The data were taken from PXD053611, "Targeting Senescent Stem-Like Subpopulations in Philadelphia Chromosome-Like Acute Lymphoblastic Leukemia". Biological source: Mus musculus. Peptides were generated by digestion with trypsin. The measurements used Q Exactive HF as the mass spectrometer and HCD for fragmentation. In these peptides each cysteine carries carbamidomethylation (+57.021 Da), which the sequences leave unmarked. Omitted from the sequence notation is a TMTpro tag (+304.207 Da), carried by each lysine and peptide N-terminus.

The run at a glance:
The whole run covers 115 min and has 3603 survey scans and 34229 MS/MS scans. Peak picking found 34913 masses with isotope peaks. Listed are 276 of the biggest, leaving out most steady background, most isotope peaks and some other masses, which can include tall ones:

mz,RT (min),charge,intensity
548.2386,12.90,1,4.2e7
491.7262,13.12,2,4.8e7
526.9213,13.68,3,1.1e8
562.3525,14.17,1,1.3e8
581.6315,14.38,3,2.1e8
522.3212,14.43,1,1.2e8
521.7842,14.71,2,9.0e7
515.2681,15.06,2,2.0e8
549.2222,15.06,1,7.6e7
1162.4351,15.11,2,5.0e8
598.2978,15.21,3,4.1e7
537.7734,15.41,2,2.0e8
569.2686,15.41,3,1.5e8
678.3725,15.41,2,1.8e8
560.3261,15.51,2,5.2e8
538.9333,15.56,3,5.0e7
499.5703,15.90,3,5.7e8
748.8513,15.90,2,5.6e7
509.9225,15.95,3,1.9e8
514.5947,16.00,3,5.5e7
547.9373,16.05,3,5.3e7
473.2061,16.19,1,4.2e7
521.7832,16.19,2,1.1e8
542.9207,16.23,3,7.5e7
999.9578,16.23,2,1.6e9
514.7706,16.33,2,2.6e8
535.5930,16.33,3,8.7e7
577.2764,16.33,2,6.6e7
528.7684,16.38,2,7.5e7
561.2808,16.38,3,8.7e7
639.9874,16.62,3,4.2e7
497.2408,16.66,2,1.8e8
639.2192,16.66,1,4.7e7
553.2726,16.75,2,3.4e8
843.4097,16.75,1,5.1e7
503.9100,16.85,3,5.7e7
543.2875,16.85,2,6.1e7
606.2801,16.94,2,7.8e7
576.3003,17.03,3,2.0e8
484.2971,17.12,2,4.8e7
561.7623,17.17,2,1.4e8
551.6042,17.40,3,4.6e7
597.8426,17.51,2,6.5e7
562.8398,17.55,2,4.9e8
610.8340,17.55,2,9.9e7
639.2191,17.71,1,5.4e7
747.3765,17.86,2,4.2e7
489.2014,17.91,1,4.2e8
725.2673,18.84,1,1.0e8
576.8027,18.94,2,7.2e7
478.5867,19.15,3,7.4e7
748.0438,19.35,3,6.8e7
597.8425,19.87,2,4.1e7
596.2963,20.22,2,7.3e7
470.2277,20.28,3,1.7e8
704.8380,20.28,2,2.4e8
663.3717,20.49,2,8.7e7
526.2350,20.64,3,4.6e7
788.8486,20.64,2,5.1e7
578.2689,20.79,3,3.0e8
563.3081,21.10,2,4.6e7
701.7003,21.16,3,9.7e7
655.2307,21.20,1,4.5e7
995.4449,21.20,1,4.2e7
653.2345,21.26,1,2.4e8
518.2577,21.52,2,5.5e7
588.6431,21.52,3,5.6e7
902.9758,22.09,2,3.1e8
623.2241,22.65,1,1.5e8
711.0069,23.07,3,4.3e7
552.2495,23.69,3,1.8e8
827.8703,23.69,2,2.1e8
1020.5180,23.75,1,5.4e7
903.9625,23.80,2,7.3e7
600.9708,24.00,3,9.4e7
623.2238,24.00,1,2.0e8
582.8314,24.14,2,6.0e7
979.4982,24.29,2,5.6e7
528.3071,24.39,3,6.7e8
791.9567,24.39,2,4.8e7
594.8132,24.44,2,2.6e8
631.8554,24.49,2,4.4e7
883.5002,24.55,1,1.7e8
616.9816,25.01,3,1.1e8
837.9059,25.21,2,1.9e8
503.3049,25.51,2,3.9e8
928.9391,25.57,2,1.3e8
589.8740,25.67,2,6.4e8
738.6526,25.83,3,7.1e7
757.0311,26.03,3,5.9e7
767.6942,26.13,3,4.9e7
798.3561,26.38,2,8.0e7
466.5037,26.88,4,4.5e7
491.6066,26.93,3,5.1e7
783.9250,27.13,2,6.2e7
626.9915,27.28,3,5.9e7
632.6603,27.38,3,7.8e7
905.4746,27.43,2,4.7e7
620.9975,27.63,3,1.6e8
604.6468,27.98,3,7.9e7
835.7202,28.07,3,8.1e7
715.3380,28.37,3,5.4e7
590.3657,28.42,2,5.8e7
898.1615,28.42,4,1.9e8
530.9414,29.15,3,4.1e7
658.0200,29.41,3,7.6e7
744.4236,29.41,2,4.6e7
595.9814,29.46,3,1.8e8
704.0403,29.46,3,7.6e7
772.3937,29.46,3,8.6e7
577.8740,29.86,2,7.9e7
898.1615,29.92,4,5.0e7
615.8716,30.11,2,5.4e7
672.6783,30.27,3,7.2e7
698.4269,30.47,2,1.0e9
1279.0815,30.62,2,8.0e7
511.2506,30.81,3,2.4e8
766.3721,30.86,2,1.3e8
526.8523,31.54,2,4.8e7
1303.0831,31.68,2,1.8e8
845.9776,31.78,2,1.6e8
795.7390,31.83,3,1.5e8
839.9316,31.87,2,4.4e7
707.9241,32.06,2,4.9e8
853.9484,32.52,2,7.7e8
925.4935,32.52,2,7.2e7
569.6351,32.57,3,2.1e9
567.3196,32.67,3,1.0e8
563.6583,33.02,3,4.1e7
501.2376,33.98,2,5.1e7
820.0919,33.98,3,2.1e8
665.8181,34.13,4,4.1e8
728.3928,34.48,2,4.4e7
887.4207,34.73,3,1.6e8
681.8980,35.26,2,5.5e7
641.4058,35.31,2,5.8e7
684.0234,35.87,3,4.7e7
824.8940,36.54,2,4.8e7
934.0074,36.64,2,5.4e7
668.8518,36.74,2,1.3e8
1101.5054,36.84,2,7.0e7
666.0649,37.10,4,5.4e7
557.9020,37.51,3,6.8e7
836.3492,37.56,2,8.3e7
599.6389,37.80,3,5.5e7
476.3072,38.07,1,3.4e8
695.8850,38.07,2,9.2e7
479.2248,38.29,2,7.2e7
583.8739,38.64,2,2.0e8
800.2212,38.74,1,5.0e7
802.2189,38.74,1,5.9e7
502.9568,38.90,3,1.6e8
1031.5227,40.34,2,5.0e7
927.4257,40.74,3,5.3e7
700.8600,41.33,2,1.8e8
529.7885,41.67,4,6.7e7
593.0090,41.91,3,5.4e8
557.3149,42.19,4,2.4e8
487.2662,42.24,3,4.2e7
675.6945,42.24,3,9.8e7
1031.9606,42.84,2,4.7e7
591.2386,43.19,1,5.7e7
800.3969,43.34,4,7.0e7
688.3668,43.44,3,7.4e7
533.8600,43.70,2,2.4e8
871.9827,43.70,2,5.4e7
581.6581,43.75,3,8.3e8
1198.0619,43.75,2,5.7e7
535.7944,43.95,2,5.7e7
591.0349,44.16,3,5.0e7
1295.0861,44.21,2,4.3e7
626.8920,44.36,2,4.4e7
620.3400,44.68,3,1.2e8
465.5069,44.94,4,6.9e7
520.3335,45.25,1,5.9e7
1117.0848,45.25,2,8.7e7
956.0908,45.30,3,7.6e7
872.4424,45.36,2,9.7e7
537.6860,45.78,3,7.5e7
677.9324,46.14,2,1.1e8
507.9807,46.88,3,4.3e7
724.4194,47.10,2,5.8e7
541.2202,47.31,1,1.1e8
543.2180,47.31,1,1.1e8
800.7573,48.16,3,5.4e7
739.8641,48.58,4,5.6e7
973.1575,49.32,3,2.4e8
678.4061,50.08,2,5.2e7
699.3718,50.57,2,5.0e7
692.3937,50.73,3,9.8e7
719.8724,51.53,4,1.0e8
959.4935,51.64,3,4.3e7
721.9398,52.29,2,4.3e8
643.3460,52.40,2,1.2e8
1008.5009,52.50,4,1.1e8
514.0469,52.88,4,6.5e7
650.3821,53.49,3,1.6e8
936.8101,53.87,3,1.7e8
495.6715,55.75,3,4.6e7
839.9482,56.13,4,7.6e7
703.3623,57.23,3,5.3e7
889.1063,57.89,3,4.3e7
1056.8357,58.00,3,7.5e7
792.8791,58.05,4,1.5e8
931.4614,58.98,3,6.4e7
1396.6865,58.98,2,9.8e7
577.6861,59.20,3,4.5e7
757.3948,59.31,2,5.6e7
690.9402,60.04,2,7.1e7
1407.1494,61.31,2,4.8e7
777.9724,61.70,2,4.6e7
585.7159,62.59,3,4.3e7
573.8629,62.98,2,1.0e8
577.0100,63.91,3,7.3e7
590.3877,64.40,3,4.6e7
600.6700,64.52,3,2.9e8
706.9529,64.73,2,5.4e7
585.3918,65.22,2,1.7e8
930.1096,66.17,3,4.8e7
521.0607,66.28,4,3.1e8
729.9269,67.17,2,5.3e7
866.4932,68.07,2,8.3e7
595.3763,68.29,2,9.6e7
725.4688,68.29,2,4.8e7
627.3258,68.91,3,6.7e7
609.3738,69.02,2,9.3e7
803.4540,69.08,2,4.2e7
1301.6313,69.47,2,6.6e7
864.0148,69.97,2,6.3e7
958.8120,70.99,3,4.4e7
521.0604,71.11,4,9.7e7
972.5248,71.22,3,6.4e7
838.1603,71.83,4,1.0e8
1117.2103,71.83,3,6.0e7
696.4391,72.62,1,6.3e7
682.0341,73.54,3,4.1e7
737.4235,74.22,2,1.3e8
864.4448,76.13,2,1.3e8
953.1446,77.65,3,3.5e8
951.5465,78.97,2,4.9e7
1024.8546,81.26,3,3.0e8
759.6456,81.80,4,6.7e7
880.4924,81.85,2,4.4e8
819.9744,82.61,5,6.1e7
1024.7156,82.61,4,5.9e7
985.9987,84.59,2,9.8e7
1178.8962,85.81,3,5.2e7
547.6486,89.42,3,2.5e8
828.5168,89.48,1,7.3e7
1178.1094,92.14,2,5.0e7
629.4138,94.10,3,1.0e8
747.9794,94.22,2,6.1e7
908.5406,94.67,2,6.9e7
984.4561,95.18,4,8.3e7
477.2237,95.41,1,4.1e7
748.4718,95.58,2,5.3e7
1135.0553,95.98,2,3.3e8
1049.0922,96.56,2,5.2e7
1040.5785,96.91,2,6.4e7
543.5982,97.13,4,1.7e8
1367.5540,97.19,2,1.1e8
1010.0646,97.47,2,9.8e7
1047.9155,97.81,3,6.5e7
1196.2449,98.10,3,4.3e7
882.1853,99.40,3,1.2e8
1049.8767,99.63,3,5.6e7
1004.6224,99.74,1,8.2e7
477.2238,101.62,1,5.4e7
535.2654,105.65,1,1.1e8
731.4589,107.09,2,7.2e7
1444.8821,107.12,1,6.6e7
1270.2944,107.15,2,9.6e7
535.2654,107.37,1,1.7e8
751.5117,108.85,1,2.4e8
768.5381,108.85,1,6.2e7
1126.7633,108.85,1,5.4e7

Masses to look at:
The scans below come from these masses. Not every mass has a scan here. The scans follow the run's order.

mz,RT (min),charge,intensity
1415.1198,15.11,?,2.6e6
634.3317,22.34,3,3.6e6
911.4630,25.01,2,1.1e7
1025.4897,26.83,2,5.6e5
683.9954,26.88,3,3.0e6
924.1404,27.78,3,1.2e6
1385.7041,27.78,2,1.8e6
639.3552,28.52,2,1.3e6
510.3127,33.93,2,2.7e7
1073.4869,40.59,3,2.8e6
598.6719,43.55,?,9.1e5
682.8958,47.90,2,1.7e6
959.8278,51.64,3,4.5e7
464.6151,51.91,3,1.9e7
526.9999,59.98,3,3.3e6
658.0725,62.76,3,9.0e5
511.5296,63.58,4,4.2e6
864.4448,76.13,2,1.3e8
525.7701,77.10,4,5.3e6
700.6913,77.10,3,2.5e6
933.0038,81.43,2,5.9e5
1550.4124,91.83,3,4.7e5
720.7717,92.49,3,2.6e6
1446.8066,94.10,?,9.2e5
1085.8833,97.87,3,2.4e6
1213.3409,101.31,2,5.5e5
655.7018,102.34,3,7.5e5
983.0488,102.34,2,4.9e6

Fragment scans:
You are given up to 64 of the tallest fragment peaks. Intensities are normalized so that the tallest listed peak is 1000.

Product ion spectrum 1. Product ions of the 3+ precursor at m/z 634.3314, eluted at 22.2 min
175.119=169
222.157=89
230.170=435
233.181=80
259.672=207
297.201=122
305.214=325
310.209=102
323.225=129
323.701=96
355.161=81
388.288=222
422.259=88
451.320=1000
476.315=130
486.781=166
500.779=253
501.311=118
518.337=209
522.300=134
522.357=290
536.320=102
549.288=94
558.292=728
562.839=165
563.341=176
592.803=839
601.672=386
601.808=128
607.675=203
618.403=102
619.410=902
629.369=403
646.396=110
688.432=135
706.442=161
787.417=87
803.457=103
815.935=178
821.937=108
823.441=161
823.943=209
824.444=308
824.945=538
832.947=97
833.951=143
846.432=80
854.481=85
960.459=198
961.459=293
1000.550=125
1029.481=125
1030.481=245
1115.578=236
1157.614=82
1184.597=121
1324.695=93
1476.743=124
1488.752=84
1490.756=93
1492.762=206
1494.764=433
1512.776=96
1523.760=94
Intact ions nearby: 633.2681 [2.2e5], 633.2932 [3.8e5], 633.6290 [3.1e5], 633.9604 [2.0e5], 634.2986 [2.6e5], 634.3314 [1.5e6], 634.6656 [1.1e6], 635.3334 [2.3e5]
Sequences that fit: {"GRQPGAEDS(ph)PAK": 0.99}
Fragment matches:
  451.320 y_1
  619.410 y_3
  592.803 b_9-H3PO4^2
  558.292 b_8^2
  629.369 b_3-NH3
  601.672 precursor-H3PO4^3
  305.214 intact tag
  522.357 y_2
  500.779 b_7^2
  1030.481 y_6
  1115.578 b_8
  518.337 b_2
  259.672 b_2^2
  688.432 y_4-H3PO4
  1000.550 b_7
  1184.597 b_9-H3PO4
  501.311 b_2-NH3
  646.396 b_3
  803.457 y_5-H3PO4
  618.403 a_3
  310.209 y_3^2
  323.701 b_3^2
  549.288 b_8-H2O^2
  854.481 b_6-NH3
  1157.614 y_9-H3PO4
  355.161 int PGAE

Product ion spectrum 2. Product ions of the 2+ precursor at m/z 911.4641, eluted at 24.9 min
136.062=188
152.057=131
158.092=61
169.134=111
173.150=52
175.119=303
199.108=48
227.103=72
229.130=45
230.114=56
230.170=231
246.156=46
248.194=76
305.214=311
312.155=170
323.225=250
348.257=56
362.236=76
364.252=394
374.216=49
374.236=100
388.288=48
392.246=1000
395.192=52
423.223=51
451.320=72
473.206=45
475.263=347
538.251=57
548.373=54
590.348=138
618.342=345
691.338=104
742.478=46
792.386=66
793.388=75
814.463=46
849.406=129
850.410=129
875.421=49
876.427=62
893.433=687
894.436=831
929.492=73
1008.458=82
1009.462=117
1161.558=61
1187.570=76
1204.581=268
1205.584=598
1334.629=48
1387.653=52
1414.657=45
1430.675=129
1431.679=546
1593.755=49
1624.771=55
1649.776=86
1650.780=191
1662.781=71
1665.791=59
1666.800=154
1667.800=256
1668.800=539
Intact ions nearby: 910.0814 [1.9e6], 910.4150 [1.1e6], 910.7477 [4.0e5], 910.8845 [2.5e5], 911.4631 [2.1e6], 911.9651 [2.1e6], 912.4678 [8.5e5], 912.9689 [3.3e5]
Sequences that fit: {"SPEPVDTTSETQAR": 0.99}
Fragment matches:
  392.246 b_1
  893.433 y_8
  364.252 a_1
  475.263 y_4
  618.342 b_3
  305.214 intact tag
  175.119 y_1
  1204.581 y_11
  312.155 int PVD
  590.348 a_3
  1430.675 y_13
  691.338 y_6
  1008.458 y_9
  929.492 b_6
  792.386 y_7
  158.092 y_1-NH3
  538.251 int PEPVD
  423.223 int PEPV
  875.421 y_8-H2O
  374.216 y_3
  246.156 y_2
  814.463 b_5
  229.130 y_2-NH3

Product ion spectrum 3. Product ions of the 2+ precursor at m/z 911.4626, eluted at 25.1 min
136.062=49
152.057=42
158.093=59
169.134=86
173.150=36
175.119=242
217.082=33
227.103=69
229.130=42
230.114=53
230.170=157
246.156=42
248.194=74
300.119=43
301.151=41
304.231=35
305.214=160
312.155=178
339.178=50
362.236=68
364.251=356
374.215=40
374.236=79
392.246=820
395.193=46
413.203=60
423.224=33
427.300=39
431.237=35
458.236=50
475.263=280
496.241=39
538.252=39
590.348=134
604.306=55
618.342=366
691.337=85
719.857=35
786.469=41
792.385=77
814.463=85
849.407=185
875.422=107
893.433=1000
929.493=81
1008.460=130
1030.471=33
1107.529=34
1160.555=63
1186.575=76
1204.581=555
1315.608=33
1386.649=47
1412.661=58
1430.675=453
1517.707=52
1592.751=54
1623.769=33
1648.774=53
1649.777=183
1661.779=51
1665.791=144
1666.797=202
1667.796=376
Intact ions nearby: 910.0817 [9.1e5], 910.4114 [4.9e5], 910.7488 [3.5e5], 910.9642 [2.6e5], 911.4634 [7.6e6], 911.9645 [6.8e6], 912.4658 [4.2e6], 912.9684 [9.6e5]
Same precursor as scan 2 and at about the same time. The peaks in common include that scan's y_3, y_4, y_6, y_7, y_8, y_9, y_11 and y_13.
Sequences that fit: {"SPEPVDTTSETQAR": 0.99}
Fragment matches:
  893.433 y_8
  392.246 b_1
  1204.581 y_11
  1430.675 y_13
  618.342 b_3
  364.251 a_1
  475.263 y_4
  175.119 y_1
  312.155 int PVD
  305.214 intact tag
  590.348 a_3
  1008.460 y_9
  875.422 y_8-H2O
  691.337 y_6
  814.463 b_5
  929.493 b_6
  792.385 y_7
  1186.575 y_11-H2O
  227.103 int PE
  413.203 int PVDT
  158.093 y_1-NH3
  1412.661 y_13-H2O
  604.306 y_5
  230.114 int TQ
  458.236 y_4-NH3
  229.130 y_2-NH3
  246.156 y_2
  786.469 a_5
  301.151 int TQA
  374.215 y_3
  538.252 int PEPVD
  1107.529 y_10
  217.082 int DT
  423.224 int PEPV
  1315.608 y_12-H2O

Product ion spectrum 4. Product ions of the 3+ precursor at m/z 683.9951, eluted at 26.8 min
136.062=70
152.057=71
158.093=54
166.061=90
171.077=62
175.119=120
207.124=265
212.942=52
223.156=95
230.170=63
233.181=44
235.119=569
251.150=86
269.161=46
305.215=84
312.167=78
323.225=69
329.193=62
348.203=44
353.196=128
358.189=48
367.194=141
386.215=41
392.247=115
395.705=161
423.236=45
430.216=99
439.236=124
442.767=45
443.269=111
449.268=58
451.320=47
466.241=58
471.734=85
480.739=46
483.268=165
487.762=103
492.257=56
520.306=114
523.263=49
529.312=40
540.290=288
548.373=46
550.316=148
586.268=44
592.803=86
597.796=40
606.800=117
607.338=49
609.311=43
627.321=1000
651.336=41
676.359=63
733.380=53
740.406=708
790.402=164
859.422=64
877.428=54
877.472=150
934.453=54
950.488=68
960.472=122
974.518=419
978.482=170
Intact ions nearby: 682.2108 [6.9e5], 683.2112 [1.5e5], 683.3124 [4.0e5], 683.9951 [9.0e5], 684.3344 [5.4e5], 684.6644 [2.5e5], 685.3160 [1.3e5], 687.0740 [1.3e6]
Sequences that fit: {"SGTGS(ph)GGSTPHISGPGPGR": 0.98}
Fragment matches:
  627.321 y_7
  740.406 y_8
  235.119 int PH
  974.518 y_10
  540.290 y_6
  207.124 int PH-CO
  978.482 b_9-H3PO4
  483.268 y_5
  790.402 b_7-H3PO4
  877.472 y_9
  550.316 b_3
  439.236 y_9^2
  175.119 y_1
  606.800 b_11-H3PO4^2
  392.247 b_1
  487.762 y_10^2
  223.156 int HI-CO
  251.150 int HI
  305.215 intact tag
  312.167 y_3-NH3
  676.359 b_5-H3PO4
  329.193 y_3
  449.268 b_2
  466.241 y_5-NH3
  492.257 int PHISG
  158.093 y_1-NH3
  877.428 b_8-H3PO4
  733.380 b_6-H3PO4
  607.338 b_4
  523.263 y_6-NH3
  348.203 int PHI
  609.311 y_7-H2O
  386.215 y_4
  651.336 precursor-H3PO4^3

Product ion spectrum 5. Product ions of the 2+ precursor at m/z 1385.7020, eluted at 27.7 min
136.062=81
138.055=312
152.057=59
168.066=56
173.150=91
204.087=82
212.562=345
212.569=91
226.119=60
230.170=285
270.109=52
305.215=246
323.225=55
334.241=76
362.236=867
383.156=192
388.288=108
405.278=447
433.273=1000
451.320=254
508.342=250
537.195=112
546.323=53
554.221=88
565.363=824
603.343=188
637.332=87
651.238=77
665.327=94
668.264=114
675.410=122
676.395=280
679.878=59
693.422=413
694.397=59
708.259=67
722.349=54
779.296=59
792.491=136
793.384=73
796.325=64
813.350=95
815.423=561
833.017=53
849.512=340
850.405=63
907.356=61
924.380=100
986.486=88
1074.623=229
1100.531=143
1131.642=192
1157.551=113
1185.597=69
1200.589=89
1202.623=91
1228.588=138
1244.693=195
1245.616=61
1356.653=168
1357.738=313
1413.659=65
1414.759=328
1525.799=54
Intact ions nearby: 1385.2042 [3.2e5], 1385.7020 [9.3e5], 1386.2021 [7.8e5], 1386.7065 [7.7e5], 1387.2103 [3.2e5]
Sequences that fit: {"GAP(ox)GPDGNNGAQGP(ox)P(ox)GPQGVQGGK": 0.90}
Fragment matches:
  433.273 b_2
  362.236 b_1
  565.363 y_3
  815.423 b_6
  405.278 a_2
  693.422 y_4
  849.512 y_6
  1414.759 y_12
  1357.738 y_11
  676.395 y_4-NH3
  451.320 y_1
  508.342 y_2
  305.215 intact tag
  1074.623 y_8
  1244.693 y_10
  1131.642 y_9
  383.156 int P(ox)GPD
  603.343 b_4
  1356.653 b_12
  1100.531 b_9
  1228.588 b_11
  792.491 y_5
  675.410 y_4-H2O
  1157.551 b_10
  1200.589 a_11
  554.221 int P(ox)GPDGN
  986.486 b_8
  334.241 a_1
  1413.659 b_13
  226.119 int PQ
  1525.799 y_13-NH3
  546.323 b_3
  270.109 int GPD

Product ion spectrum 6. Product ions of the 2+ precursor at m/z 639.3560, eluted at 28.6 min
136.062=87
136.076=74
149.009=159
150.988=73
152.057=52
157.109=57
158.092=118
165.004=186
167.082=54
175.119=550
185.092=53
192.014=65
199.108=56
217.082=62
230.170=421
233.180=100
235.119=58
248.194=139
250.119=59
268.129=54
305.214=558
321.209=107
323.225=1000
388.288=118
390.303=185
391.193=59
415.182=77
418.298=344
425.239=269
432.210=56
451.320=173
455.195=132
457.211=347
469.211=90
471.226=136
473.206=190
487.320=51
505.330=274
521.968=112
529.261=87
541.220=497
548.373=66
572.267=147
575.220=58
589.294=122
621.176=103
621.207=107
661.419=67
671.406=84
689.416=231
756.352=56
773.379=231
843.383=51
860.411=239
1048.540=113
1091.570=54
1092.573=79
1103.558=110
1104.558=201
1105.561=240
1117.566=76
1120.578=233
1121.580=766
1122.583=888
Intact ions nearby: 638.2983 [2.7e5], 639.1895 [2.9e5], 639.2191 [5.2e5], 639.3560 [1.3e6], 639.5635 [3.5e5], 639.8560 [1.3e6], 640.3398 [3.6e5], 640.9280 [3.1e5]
Sequences that fit: {"LSPSPTSQ(deam)R": 0.98}
Fragment matches:
  305.214 intact tag
  175.119 y_1
  418.298 b_1
  505.330 b_2
  860.411 y_8
  773.379 y_7
  689.416 b_4
  390.303 a_1
  572.267 y_5-NH3
  589.294 y_5
  158.092 y_1-NH3
  671.406 b_4-H2O
  415.182 int PTSQ(deam)
  661.419 a_4
  391.193 y_3
  157.109 y_1-H2O
  756.352 y_7-NH3
  487.320 b_2-H2O
  843.383 y_8-NH3

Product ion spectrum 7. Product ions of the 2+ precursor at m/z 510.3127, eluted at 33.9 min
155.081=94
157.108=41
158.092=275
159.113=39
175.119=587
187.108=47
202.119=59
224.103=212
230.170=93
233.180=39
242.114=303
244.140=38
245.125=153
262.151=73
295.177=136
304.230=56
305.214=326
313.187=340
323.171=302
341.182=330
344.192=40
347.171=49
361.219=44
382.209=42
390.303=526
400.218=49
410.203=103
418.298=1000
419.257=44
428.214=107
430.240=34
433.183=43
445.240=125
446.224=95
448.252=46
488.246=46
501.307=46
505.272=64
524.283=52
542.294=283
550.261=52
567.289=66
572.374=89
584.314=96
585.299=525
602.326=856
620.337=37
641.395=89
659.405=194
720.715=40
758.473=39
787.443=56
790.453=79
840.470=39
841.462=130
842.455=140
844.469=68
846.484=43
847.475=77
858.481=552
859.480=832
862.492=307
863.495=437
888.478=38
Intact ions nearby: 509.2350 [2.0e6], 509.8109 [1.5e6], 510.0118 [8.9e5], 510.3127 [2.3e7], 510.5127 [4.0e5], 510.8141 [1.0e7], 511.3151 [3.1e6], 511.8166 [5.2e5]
Sequences that fit: {"IPGSVSR": 0.99}
Fragment matches:
  418.298 b_1
  602.326 y_6
  175.119 y_1
  390.303 a_1
  585.299 y_6-NH3
  341.182 int PGSV
  305.214 intact tag
  242.114 int PGS
  158.092 y_1-NH3
  224.103 int PGS-H2O
  659.405 b_4
  245.125 y_2-NH3
  428.214 int PGSVS
  584.314 y_6-H2O
  155.081 int PG
  572.374 b_3
  641.395 b_4-H2O
  262.151 y_2
  505.272 y_5
  187.108 int SV
  448.252 y_4
  501.307 precursor-H2O^2
  488.246 y_5-NH3
  361.219 y_3
  157.108 y_1-H2O
  344.192 y_3-NH3
  159.113 int SV-CO
  758.473 b_5
  244.140 y_2-H2O
  430.240 y_4-H2O

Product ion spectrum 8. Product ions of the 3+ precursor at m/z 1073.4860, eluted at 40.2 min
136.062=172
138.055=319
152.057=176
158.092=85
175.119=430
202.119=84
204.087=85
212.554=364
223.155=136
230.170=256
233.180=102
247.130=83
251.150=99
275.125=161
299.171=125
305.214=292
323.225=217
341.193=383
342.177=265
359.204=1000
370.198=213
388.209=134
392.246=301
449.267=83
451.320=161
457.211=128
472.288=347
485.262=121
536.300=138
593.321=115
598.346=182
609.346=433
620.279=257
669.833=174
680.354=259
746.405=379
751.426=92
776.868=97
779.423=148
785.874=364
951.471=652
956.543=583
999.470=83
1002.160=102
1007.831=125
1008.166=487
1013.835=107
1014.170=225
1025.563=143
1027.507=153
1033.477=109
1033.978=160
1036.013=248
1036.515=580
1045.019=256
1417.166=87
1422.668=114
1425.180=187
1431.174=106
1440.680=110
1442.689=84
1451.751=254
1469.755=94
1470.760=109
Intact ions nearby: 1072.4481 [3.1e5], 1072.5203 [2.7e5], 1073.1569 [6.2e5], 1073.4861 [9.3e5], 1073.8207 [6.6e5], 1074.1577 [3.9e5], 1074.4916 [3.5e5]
Sequences that fit: {"SGSGSVGN(deam)GS(ph)S(ph)RYSPSQNSPIHHIPSR selected as M+1": 0.85, "other": 0.15}
Fragment matches:
  359.204 y_3
  951.471 b_8
  956.543 y_8
  609.346 y_5
  175.119 y_1
  341.193 y_3-H2O
  746.405 y_6
  472.288 y_4
  392.246 b_1
  305.214 intact tag
  342.177 y_3-NH3
  680.354 b_5
  1451.751 y_13-H2O
  598.346 int PIHHI
  275.125 int HH
  779.423 b_6
  1025.563 y_9-H2O
  536.300 b_3
  223.155 int IH-CO
  388.209 int IHH
  485.262 int PIHH
  593.321 b_4
  1470.760 y_13+i
  251.150 int IH
  1469.755 y_13
  751.426 a_6
  158.092 y_1-NH3
  449.267 b_2
  247.130 int HH-CO

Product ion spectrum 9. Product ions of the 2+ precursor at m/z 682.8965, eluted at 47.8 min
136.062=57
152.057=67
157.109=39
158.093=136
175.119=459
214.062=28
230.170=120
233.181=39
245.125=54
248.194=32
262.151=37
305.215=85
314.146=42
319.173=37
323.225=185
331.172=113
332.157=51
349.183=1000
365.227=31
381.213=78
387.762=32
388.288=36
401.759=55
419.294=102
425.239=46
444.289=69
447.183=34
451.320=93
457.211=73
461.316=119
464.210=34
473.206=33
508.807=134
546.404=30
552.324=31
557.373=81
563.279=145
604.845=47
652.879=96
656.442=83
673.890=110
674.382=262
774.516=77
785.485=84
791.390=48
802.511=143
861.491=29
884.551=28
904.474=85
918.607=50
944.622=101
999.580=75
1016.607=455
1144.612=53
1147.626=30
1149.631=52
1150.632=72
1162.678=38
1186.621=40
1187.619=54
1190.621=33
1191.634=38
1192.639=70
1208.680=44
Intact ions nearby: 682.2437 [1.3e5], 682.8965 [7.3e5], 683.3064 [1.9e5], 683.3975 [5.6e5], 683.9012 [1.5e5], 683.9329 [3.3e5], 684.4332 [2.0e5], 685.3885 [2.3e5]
Sequences that fit: {"RLVEVDSSR": 0.99}
Fragment matches:
  349.183 y_3
  175.119 y_1
  1016.607 b_6
  674.382 precursor-NH3^2
  563.279 y_5
  802.511 b_4
  158.093 y_1-NH3
  508.807 b_6^2
  461.316 b_1
  331.172 y_3-H2O
  673.890 precursor-H2O^2
  305.215 intact tag
  904.474 y_8
  785.485 b_4-NH3
  656.442 b_3-NH3
  557.373 b_2-NH3
  774.516 a_4
  999.580 b_6-NH3
  401.759 b_4^2
  245.125 y_2-NH3
  332.157 y_3-NH3
  791.390 y_7
  157.109 y_1-H2O
  262.151 y_2
  447.183 y_4-NH3
  464.210 y_4
  552.324 b_7^2
  546.404 a_2
  884.551 b_5-NH3

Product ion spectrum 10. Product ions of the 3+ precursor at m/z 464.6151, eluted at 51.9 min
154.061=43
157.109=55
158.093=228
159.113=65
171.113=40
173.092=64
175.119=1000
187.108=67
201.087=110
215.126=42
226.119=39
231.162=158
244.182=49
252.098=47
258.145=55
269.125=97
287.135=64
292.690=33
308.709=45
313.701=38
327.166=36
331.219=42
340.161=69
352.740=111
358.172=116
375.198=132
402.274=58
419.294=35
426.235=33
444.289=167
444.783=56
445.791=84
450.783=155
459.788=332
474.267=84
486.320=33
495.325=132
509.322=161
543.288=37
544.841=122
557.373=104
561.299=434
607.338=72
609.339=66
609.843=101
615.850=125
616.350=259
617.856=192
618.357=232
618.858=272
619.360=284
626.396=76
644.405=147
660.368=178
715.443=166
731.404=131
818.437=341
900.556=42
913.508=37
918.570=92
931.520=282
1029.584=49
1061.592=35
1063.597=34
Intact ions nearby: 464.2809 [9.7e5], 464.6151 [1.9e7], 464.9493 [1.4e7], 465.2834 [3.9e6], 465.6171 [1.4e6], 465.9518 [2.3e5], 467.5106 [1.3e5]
Sequences that fit: {"RISAVSVAQ(deam)R": 0.99}
Fragment matches:
  175.119 y_1
  561.299 y_5
  818.437 y_8
  459.788 b_6^2
  931.520 y_9
  158.093 y_1-NH3
  660.368 y_6
  715.443 b_4-NH3
  509.322 b_7^2
  231.162 b_1^2
  450.783 b_6-H2O^2
  644.405 b_3-NH3
  375.198 y_3
  731.404 y_7
  544.841 b_8^2
  358.172 y_3-NH3
  201.087 int AQ(deam)
  557.373 b_2-NH3
  918.570 b_6
  474.267 y_4
  187.108 int VS
  159.113 int VS-CO
  173.092 int AQ(deam)-CO
  287.135 y_2-NH3
  157.109 y_1-H2O
  258.145 int SAV
  900.556 b_6-H2O
  331.219 b_3^2
  171.113 int AV
  913.508 y_9-H2O
  543.288 y_5-H2O

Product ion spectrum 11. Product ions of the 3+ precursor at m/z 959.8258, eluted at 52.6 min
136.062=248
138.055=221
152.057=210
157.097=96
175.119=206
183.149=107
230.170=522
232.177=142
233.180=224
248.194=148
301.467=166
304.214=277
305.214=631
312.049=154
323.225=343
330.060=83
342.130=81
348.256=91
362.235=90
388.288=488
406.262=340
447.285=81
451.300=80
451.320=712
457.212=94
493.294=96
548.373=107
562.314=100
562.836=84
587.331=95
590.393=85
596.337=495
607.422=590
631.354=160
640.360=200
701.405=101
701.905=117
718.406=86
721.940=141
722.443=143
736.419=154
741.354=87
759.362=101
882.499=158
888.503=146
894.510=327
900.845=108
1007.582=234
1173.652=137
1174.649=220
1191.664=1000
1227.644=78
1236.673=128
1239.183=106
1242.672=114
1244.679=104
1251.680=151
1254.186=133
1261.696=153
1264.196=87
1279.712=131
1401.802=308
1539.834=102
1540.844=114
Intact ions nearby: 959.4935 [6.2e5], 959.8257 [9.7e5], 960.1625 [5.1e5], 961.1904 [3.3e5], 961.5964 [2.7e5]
Sequences that fit: none found

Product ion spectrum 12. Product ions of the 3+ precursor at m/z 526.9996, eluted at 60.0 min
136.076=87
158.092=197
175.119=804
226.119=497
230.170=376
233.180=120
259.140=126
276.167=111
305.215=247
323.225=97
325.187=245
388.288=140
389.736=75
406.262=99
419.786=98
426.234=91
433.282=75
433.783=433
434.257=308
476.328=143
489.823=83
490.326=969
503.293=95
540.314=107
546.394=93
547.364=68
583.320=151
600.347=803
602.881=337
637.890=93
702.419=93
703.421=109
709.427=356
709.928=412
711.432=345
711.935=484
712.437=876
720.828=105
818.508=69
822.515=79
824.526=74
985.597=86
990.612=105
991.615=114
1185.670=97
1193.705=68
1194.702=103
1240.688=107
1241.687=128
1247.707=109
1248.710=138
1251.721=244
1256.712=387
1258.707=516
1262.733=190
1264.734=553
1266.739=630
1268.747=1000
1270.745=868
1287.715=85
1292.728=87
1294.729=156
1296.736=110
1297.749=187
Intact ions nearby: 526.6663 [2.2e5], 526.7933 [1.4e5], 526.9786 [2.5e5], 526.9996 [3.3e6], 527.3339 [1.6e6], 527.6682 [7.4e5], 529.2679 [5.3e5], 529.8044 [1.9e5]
Sequences that fit: {"EKLPQVTR": 0.99}
Fragment matches:
  490.326 b_3^2
  175.119 y_1
  600.347 y_5
  433.783 b_2^2
  602.881 b_5^2
  434.257 b_1
  305.215 intact tag
  325.187 int PQV
  158.092 y_1-NH3
  583.320 y_5-NH3
  259.140 y_2-NH3
  276.167 y_2
  406.262 a_1
  503.293 y_4
  426.234 int PQVT

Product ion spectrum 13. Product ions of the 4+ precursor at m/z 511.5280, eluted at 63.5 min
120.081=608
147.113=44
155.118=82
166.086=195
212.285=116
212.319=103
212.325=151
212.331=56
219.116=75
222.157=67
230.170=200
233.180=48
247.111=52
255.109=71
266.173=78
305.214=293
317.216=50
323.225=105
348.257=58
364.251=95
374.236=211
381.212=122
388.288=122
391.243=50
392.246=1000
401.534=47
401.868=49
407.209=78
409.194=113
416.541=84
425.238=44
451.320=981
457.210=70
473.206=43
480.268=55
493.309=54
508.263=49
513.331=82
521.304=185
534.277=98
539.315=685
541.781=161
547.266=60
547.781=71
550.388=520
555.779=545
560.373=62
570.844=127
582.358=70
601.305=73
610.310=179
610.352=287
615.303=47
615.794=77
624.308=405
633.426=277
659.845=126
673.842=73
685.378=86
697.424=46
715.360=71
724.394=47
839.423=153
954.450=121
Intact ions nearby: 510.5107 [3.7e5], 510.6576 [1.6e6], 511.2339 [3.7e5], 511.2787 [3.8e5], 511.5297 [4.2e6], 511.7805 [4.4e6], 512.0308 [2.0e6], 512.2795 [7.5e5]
Sequences that fit: {"SFANDDRHVM(ox)VK": 0.99}
Fragment matches:
  392.246 b_1
  451.320 y_1
  539.315 b_2
  120.081 immonium F
  555.779 b_7^2
  550.388 y_2
  624.308 b_8^2
  305.214 intact tag
  610.352 b_3
  633.426 y_3-CH4SO
  521.304 b_2-H2O
  839.423 b_5
  954.450 b_6
  409.194 int DRH
  364.251 a_1
  416.541 b_8^3
  615.794 b_8-NH3^2
  219.116 int VM(ox)-CO
  673.842 b_9^2
  582.358 a_3
  547.266 b_7-NH3^2
  247.111 int VM(ox)
  508.263 int DRHV
  615.303 b_8-H2O^2
  724.394 b_4
  697.424 y_3

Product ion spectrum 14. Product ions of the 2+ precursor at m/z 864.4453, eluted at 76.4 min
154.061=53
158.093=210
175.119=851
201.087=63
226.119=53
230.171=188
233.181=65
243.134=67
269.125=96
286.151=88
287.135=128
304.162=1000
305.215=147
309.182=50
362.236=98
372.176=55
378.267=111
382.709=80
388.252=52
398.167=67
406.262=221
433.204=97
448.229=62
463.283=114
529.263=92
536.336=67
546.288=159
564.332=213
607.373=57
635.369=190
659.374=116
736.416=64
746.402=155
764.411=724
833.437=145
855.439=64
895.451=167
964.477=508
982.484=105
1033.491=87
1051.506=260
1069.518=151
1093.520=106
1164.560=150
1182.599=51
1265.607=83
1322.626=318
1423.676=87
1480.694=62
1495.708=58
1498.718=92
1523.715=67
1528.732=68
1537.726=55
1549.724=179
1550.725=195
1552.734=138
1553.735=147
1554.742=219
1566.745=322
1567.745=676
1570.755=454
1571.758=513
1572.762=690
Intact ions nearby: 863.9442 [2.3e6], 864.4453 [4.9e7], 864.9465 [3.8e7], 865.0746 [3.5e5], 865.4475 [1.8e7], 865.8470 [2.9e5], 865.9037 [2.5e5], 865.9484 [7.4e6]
Sequences that fit: {"TGTAEMSSILEER": 0.99}
Fragment matches:
  304.162 y_2
  175.119 y_1
  764.411 b_5
  964.477 y_8
  1322.626 y_12
  1051.506 b_8-H2O
  406.262 b_1
  564.332 b_3
  158.093 y_1-NH3
  635.369 b_4
  895.451 b_6
  546.288 y_4
  746.402 y_6
  1069.518 b_8
  1164.560 y_10
  305.215 intact tag
  833.437 y_7
  287.135 y_2-NH3
  659.374 y_5
  463.283 b_2
  378.267 a_1
  1093.520 y_9
  982.484 b_7
  433.204 y_3
  529.263 y_4-NH3
  286.151 y_2-H2O
  1265.607 y_11
  536.336 a_3
  243.134 int LE
  855.439 precursor-H2O^2
  736.416 a_5
  201.087 int AE
  607.373 a_4
  372.176 int LEE
  1182.599 b_9

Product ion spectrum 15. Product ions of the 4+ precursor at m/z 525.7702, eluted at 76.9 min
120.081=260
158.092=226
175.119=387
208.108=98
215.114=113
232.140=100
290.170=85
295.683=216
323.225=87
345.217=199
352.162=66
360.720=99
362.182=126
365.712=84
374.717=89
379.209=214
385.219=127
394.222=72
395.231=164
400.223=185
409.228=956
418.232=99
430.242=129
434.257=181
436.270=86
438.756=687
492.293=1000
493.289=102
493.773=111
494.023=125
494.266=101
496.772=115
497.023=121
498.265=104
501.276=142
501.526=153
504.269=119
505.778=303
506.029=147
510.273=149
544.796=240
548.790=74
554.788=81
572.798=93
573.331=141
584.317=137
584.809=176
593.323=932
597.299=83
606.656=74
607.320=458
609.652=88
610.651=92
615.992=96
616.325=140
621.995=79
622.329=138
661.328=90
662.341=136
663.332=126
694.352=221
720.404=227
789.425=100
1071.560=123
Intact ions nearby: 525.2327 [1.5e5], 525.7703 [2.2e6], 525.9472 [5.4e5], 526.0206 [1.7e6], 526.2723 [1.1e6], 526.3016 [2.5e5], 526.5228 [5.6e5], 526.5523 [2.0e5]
Sequences that fit: {"ERASS(ph)PPDRIDIFGR": 0.90, "ERAS(ph)SPPDRIDIFGR": 0.10}
The site of the modification is ambiguous.
Fragment matches, assuming the first:
  492.293 y_4
  409.228 b_5-H3PO4^2
  593.323 y_10^2
  438.756 y_7^2
  607.320 y_5
  175.119 y_1
  120.081 immonium F
  544.796 y_9^2
  720.404 y_6
  158.092 y_1-NH3
  694.352 int PPDRID
  295.683 b_2^2
  379.209 y_3
  434.257 b_1
  584.809 y_10-NH3^2
  501.526 precursor-H3PO4^4+i
  501.276 precursor-H3PO4^4
  573.331 b_2-NH3
  584.317 y_10-H2O^2
  430.242 y_7-NH3^2
  385.219 int DRI
  362.182 y_3-NH3
  1071.560 y_9-NH3
  215.114 y_2-NH3
  232.140 y_2
  374.717 b_4^2
  365.712 b_4-H2O^2
  597.299 int PDRID

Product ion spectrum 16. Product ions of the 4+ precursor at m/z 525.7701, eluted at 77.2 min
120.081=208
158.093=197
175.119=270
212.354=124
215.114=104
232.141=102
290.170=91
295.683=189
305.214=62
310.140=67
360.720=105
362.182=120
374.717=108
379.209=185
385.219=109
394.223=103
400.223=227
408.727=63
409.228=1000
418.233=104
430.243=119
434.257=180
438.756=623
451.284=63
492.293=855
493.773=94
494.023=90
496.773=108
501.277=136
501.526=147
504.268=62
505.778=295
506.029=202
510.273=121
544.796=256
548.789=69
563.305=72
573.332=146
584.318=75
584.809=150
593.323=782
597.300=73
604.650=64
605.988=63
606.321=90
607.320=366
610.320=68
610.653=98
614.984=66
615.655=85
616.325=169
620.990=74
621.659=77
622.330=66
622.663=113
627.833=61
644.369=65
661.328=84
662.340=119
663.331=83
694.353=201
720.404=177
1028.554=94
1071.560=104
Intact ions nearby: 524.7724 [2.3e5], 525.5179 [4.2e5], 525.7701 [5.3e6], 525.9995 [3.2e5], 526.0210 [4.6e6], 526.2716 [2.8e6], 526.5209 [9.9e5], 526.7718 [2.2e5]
Same precursor as scan 15 and at about the same time. Recurring here: scan 15's y_2, y_3, y_4, y_5, y_6, y_7^2, y_9^2 and y_10^2.
Sequences that fit: {"ERASS(ph)PPDRIDIFGR": 0.99}
Fragment matches:
  409.228 b_5-H3PO4^2
  492.293 y_4
  593.323 y_10^2
  438.756 y_7^2
  607.320 y_5
  175.119 y_1
  544.796 y_9^2
  120.081 immonium F
  694.353 int PPDRID
  158.093 y_1-NH3
  295.683 b_2^2
  379.209 y_3
  434.257 b_1
  720.404 y_6
  584.809 y_10-NH3^2
  501.526 precursor-H3PO4^4+i
  573.332 b_2-NH3
  501.277 precursor-H3PO4^4
  362.182 y_3-NH3
  430.243 y_7-NH3^2
  385.219 int DRI
  374.717 b_4^2
  215.114 y_2-NH3
  1071.560 y_9-NH3
  232.141 y_2
  584.318 y_10-H2O^2
  597.300 int PDRID
  310.140 int PPD
  644.369 b_3-NH3
  305.214 intact tag
  627.833 y_11-H3PO4^2

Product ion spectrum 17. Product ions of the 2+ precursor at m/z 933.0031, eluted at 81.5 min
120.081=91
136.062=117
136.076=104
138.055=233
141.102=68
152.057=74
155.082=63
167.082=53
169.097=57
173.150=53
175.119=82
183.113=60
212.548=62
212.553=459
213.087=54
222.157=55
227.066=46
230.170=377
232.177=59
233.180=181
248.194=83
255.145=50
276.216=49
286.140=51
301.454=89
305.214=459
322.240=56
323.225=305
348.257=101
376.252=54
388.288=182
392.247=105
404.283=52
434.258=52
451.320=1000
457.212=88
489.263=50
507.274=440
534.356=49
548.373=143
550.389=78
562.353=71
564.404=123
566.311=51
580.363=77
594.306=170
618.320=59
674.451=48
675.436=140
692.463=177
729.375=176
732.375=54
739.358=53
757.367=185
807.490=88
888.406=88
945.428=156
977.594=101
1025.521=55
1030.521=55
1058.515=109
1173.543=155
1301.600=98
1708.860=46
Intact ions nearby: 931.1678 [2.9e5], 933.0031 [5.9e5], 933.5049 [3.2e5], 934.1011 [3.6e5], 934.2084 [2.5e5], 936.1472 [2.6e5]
Sequences that fit: {"SDSYMGLDQIK": 0.99}
Fragment matches:
  451.320 y_1
  305.214 intact tag
  507.274 b_2
  757.367 b_4
  692.463 y_3
  729.375 a_4
  594.306 b_3
  945.428 b_6
  1173.543 b_8
  675.436 y_3-NH3
  564.404 y_2
  1058.515 b_7
  392.247 b_1
  136.076 immonium Y
  977.594 y_6
  1301.600 b_9
  888.406 b_5
  807.490 y_4
  1030.521 a_7
  739.358 b_4-H2O
  566.311 a_3
  286.140 int GLD
  489.263 b_2-H2O
  674.451 y_3-H2O

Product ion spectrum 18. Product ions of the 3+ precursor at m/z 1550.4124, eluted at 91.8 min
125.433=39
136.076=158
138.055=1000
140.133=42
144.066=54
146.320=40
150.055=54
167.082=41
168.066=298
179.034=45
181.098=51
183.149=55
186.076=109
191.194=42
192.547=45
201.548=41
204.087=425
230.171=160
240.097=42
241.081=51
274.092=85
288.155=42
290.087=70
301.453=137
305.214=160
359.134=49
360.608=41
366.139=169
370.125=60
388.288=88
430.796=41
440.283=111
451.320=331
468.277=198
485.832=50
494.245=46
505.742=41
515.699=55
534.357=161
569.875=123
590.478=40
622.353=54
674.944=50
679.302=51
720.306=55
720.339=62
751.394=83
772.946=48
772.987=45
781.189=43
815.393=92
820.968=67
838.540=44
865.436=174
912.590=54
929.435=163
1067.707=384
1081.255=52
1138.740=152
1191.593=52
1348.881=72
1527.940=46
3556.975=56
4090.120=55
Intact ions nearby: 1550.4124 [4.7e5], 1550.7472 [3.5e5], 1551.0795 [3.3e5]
Sequences that fit: {"YM(ox)AENPT(ph)AGVVQEEEEDNLEYDSDGNPIAPSKK selected as M+1": 0.55, "YM(ox)AENPTAGVVQEEEEDNLEYDS(ph)DGNPIAPSKK selected as M+1": 0.25, "YM(ox)AENPTAGVVQEEEEDNLEY(ph)DSDGNPIAPSKK selected as M+1": 0.05, "other": 0.15}
The site of the modification is ambiguous.
Fragment matches, assuming the first:
  1067.707 y_4
  451.320 y_1
  468.277 b_1
  865.436 b_5-CH4SO
  929.435 b_5
  534.357 y_4^2
  305.214 intact tag
  136.076 immonium Y
  1138.740 y_5
  569.875 y_5^2
  440.283 a_1
  815.393 b_4
  751.394 b_4-CH4SO
  1348.881 y_7
  622.353 b_3-CH4SO
  485.832 y_3^2
  674.944 y_7^2

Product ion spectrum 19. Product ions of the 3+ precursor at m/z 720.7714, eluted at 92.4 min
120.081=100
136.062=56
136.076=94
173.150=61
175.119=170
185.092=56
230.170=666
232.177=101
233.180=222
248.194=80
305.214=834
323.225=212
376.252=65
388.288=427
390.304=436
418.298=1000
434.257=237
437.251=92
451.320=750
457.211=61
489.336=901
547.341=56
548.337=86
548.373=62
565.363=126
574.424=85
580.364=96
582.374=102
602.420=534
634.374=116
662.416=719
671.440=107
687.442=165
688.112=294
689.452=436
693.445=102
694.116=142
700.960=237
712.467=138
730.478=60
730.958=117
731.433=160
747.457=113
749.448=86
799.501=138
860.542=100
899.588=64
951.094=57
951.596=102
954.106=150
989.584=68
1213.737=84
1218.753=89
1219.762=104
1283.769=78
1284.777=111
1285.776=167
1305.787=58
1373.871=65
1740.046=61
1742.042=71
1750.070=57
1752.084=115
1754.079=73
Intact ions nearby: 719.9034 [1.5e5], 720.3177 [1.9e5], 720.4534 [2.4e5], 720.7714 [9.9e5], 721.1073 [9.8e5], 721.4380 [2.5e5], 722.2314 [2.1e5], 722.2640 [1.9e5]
Sequences that fit: {"IAISPLKS(ph)PNK": 0.99}
Fragment matches:
  418.298 b_1
  489.336 b_2
  305.214 intact tag
  451.320 y_1
  662.416 y_3
  602.420 b_3
  689.452 b_4
  390.304 a_1
  688.112 precursor-H3PO4^3
  700.960 b_8-H3PO4^2
  687.442 y_7-H3PO4^2
  731.433 y_4-H3PO4
  565.363 y_2
  730.958 y_8-H3PO4^2
  671.440 b_4-H2O
  582.374 y_5-H3PO4^2
  548.337 y_2-NH3
  574.424 a_3
  1373.871 y_7-H3PO4
  899.588 b_6
  730.478 int SPLK
  185.092 int SP

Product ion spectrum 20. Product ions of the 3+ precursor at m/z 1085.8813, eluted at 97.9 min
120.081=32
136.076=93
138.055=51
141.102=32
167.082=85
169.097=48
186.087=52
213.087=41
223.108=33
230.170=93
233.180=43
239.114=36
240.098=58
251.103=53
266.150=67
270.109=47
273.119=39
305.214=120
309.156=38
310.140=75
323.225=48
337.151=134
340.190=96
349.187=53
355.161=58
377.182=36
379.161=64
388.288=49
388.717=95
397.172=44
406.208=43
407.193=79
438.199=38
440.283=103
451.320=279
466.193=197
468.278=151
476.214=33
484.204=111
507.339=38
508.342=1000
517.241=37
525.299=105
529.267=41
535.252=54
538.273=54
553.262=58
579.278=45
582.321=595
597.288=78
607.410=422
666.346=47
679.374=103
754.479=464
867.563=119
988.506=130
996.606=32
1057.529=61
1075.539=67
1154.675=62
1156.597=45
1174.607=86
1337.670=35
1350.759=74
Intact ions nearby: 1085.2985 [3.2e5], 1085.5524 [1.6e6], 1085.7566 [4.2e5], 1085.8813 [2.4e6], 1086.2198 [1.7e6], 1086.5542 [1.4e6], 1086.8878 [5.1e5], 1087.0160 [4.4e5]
Sequences that fit: {"YGGPPPDSVYSGQQPS(ph)VGTEIFVGK selected as M+1": 0.65, "YGGPPPDSVYS(ph)GQQPSVGTEIFVGK selected as M+1": 0.25}
The site of the modification is ambiguous.
Fragment matches, assuming the first:
  508.342 y_2
  582.321 b_3
  754.479 y_4
  607.410 y_3
  451.320 y_1
  468.278 b_1
  988.506 b_7
  305.214 intact tag
  867.563 y_5
  525.299 b_2
  440.283 a_1
  679.374 b_4
  136.076 immonium Y
  1174.607 b_9
  407.193 int PPPD
  310.140 int PPD
  1075.539 b_8
  1154.675 y_8
  1057.529 b_8-H2O
  251.103 int YS
  349.187 int GPPP
  186.087 int GQ
  1156.597 b_9-H2O
  397.172 int PPDS
  213.087 int PD
  273.119 int SGQ
  309.156 int GGPP
  1337.670 b_10
  223.108 int YS-CO
  996.606 y_6
  120.081 immonium F

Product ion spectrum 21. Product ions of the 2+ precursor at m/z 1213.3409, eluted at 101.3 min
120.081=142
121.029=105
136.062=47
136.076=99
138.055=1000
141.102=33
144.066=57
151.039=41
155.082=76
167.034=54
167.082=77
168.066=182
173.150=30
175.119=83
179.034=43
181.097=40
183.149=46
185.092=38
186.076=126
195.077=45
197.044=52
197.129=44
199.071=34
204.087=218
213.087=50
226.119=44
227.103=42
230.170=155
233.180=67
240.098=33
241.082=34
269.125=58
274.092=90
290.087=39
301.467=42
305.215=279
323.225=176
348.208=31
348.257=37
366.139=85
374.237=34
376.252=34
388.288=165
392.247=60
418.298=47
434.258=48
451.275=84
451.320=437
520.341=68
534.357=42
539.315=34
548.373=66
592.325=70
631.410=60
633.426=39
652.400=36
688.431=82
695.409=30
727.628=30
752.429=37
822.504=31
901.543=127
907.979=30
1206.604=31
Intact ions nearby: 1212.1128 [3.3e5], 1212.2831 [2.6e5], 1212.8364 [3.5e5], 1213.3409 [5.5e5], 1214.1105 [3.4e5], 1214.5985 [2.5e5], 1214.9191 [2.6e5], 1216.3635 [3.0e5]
Sequences that fit: unassigned

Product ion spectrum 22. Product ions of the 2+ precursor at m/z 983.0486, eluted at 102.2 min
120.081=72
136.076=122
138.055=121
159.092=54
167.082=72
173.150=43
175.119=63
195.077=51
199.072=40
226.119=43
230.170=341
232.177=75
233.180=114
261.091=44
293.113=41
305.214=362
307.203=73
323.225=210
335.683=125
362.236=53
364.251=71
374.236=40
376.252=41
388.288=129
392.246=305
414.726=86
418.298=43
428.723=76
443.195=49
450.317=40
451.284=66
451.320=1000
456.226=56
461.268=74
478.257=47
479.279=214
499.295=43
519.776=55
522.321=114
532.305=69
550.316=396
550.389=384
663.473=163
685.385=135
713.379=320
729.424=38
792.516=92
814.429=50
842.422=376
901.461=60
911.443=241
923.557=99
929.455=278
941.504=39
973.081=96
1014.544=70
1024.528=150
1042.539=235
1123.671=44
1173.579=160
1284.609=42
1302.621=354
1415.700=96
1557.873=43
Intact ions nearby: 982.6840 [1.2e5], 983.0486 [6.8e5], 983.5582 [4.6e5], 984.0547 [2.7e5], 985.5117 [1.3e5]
Sequences that fit: {"SSAYESLMEIVK": 0.99}
Fragment matches:
  451.320 y_1
  550.316 b_3
  550.389 y_2
  842.422 b_5
  305.214 intact tag
  1302.621 b_9
  713.379 b_4
  392.246 b_1
  929.455 b_6
  911.443 b_6-H2O
  1042.539 b_7
  479.279 b_2
  663.473 y_3
  1173.579 b_8
  1024.528 b_7-H2O
  685.385 a_4
  136.076 immonium Y
  522.321 a_3
  923.557 y_5
  1415.700 b_10
  792.516 y_4
  461.268 b_2-H2O
  364.251 a_1
  1014.544 a_7
  532.305 b_3-H2O
  451.284 a_2
  901.461 a_6
  814.429 a_5
  1123.671 y_7
  261.091 int ME
  1284.609 b_9-H2O
  293.113 int YE

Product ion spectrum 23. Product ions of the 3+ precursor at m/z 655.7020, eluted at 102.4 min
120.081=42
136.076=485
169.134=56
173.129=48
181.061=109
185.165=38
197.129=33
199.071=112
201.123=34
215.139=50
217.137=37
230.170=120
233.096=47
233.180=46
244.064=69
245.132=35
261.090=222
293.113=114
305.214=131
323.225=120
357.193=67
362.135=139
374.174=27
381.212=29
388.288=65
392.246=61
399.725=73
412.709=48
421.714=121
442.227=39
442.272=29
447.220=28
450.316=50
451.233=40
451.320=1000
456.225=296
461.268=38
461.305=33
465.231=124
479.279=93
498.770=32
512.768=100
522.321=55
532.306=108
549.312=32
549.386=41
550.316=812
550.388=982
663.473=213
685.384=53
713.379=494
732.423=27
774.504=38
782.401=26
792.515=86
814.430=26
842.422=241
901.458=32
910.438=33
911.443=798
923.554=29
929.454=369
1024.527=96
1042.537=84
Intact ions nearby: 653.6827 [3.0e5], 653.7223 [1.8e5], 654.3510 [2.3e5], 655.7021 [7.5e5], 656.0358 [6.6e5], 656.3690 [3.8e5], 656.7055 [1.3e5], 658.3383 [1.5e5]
The same neutral mass as scan 22, in a different charge state and at about the same time. Shared peaks include that scan's b_5, b_6, b_7, y_1, y_2, y_3, y_4 and y_5.
Sequences that fit: {"SSAYESLMEIVK": 0.99}
Fragment matches:
  451.320 y_1
  550.388 y_2
  550.316 b_3
  911.443 b_6-H2O
  713.379 b_4
  136.076 immonium Y
  929.454 b_6
  842.422 b_5
  261.090 int ME
  663.473 y_3
  305.214 intact tag
  293.113 int YE
  532.306 b_3-H2O
  1024.527 b_7-H2O
  479.279 b_2
  792.515 y_4
  1042.537 b_7
  392.246 b_1
  522.321 a_3
  685.384 a_4
  173.129 int SL-CO
  233.096 int ME-CO
  774.504 y_4-H2O
  461.268 b_2-H2O
  217.137 int LM-CO
  245.132 int LM
  201.123 int SL
  901.458 a_6
  923.554 y_5
  374.174 int LME
  814.430 a_5

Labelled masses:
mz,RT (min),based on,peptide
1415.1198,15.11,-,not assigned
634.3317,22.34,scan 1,GRQPGAEDS(ph)PAK
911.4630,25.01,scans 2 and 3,SPEPVDTTSETQAR
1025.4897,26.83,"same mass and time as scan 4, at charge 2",SGTGS(ph)GGSTPHISGPGPGR
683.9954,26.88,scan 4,SGTGS(ph)GGSTPHISGPGPGR
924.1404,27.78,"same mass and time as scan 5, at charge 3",GAP(ox)GPDGNNGAQGP(ox)P(ox)GPQGVQGGK
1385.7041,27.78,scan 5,GAP(ox)GPDGNNGAQGP(ox)P(ox)GPQGVQGGK
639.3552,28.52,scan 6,LSPSPTSQ(deam)R
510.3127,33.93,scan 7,IPGSVSR
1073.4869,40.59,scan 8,SGSGSVGN(deam)GS(ph)S(ph)RYSPSQNSPIHHIPSR selected as M+1
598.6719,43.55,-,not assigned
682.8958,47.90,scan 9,RLVEVDSSR
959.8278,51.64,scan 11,not assigned
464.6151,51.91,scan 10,RISAVSVAQ(deam)R
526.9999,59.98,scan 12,EKLPQVTR
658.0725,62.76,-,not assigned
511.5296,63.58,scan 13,SFANDDRHVM(ox)VK
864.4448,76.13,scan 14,TGTAEMSSILEER
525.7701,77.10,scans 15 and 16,ERASS(ph)PPDRIDIFGR
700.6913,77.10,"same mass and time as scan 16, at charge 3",ERASS(ph)PPDRIDIFGR
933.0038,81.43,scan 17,SDSYMGLDQIK
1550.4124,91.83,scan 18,YM(ox)AENPT(ph)AGVVQEEEEDNLEYDSDGNPIAPSKK selected as M+1 (site uncertain)
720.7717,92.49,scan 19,IAISPLKS(ph)PNK
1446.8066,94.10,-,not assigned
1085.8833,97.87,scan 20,YGGPPPDSVYSGQQPS(ph)VGTEIFVGK selected as M+1 (site uncertain)
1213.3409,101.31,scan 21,not assigned
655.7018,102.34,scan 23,SSAYESLMEIVK
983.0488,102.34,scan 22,SSAYESLMEIVK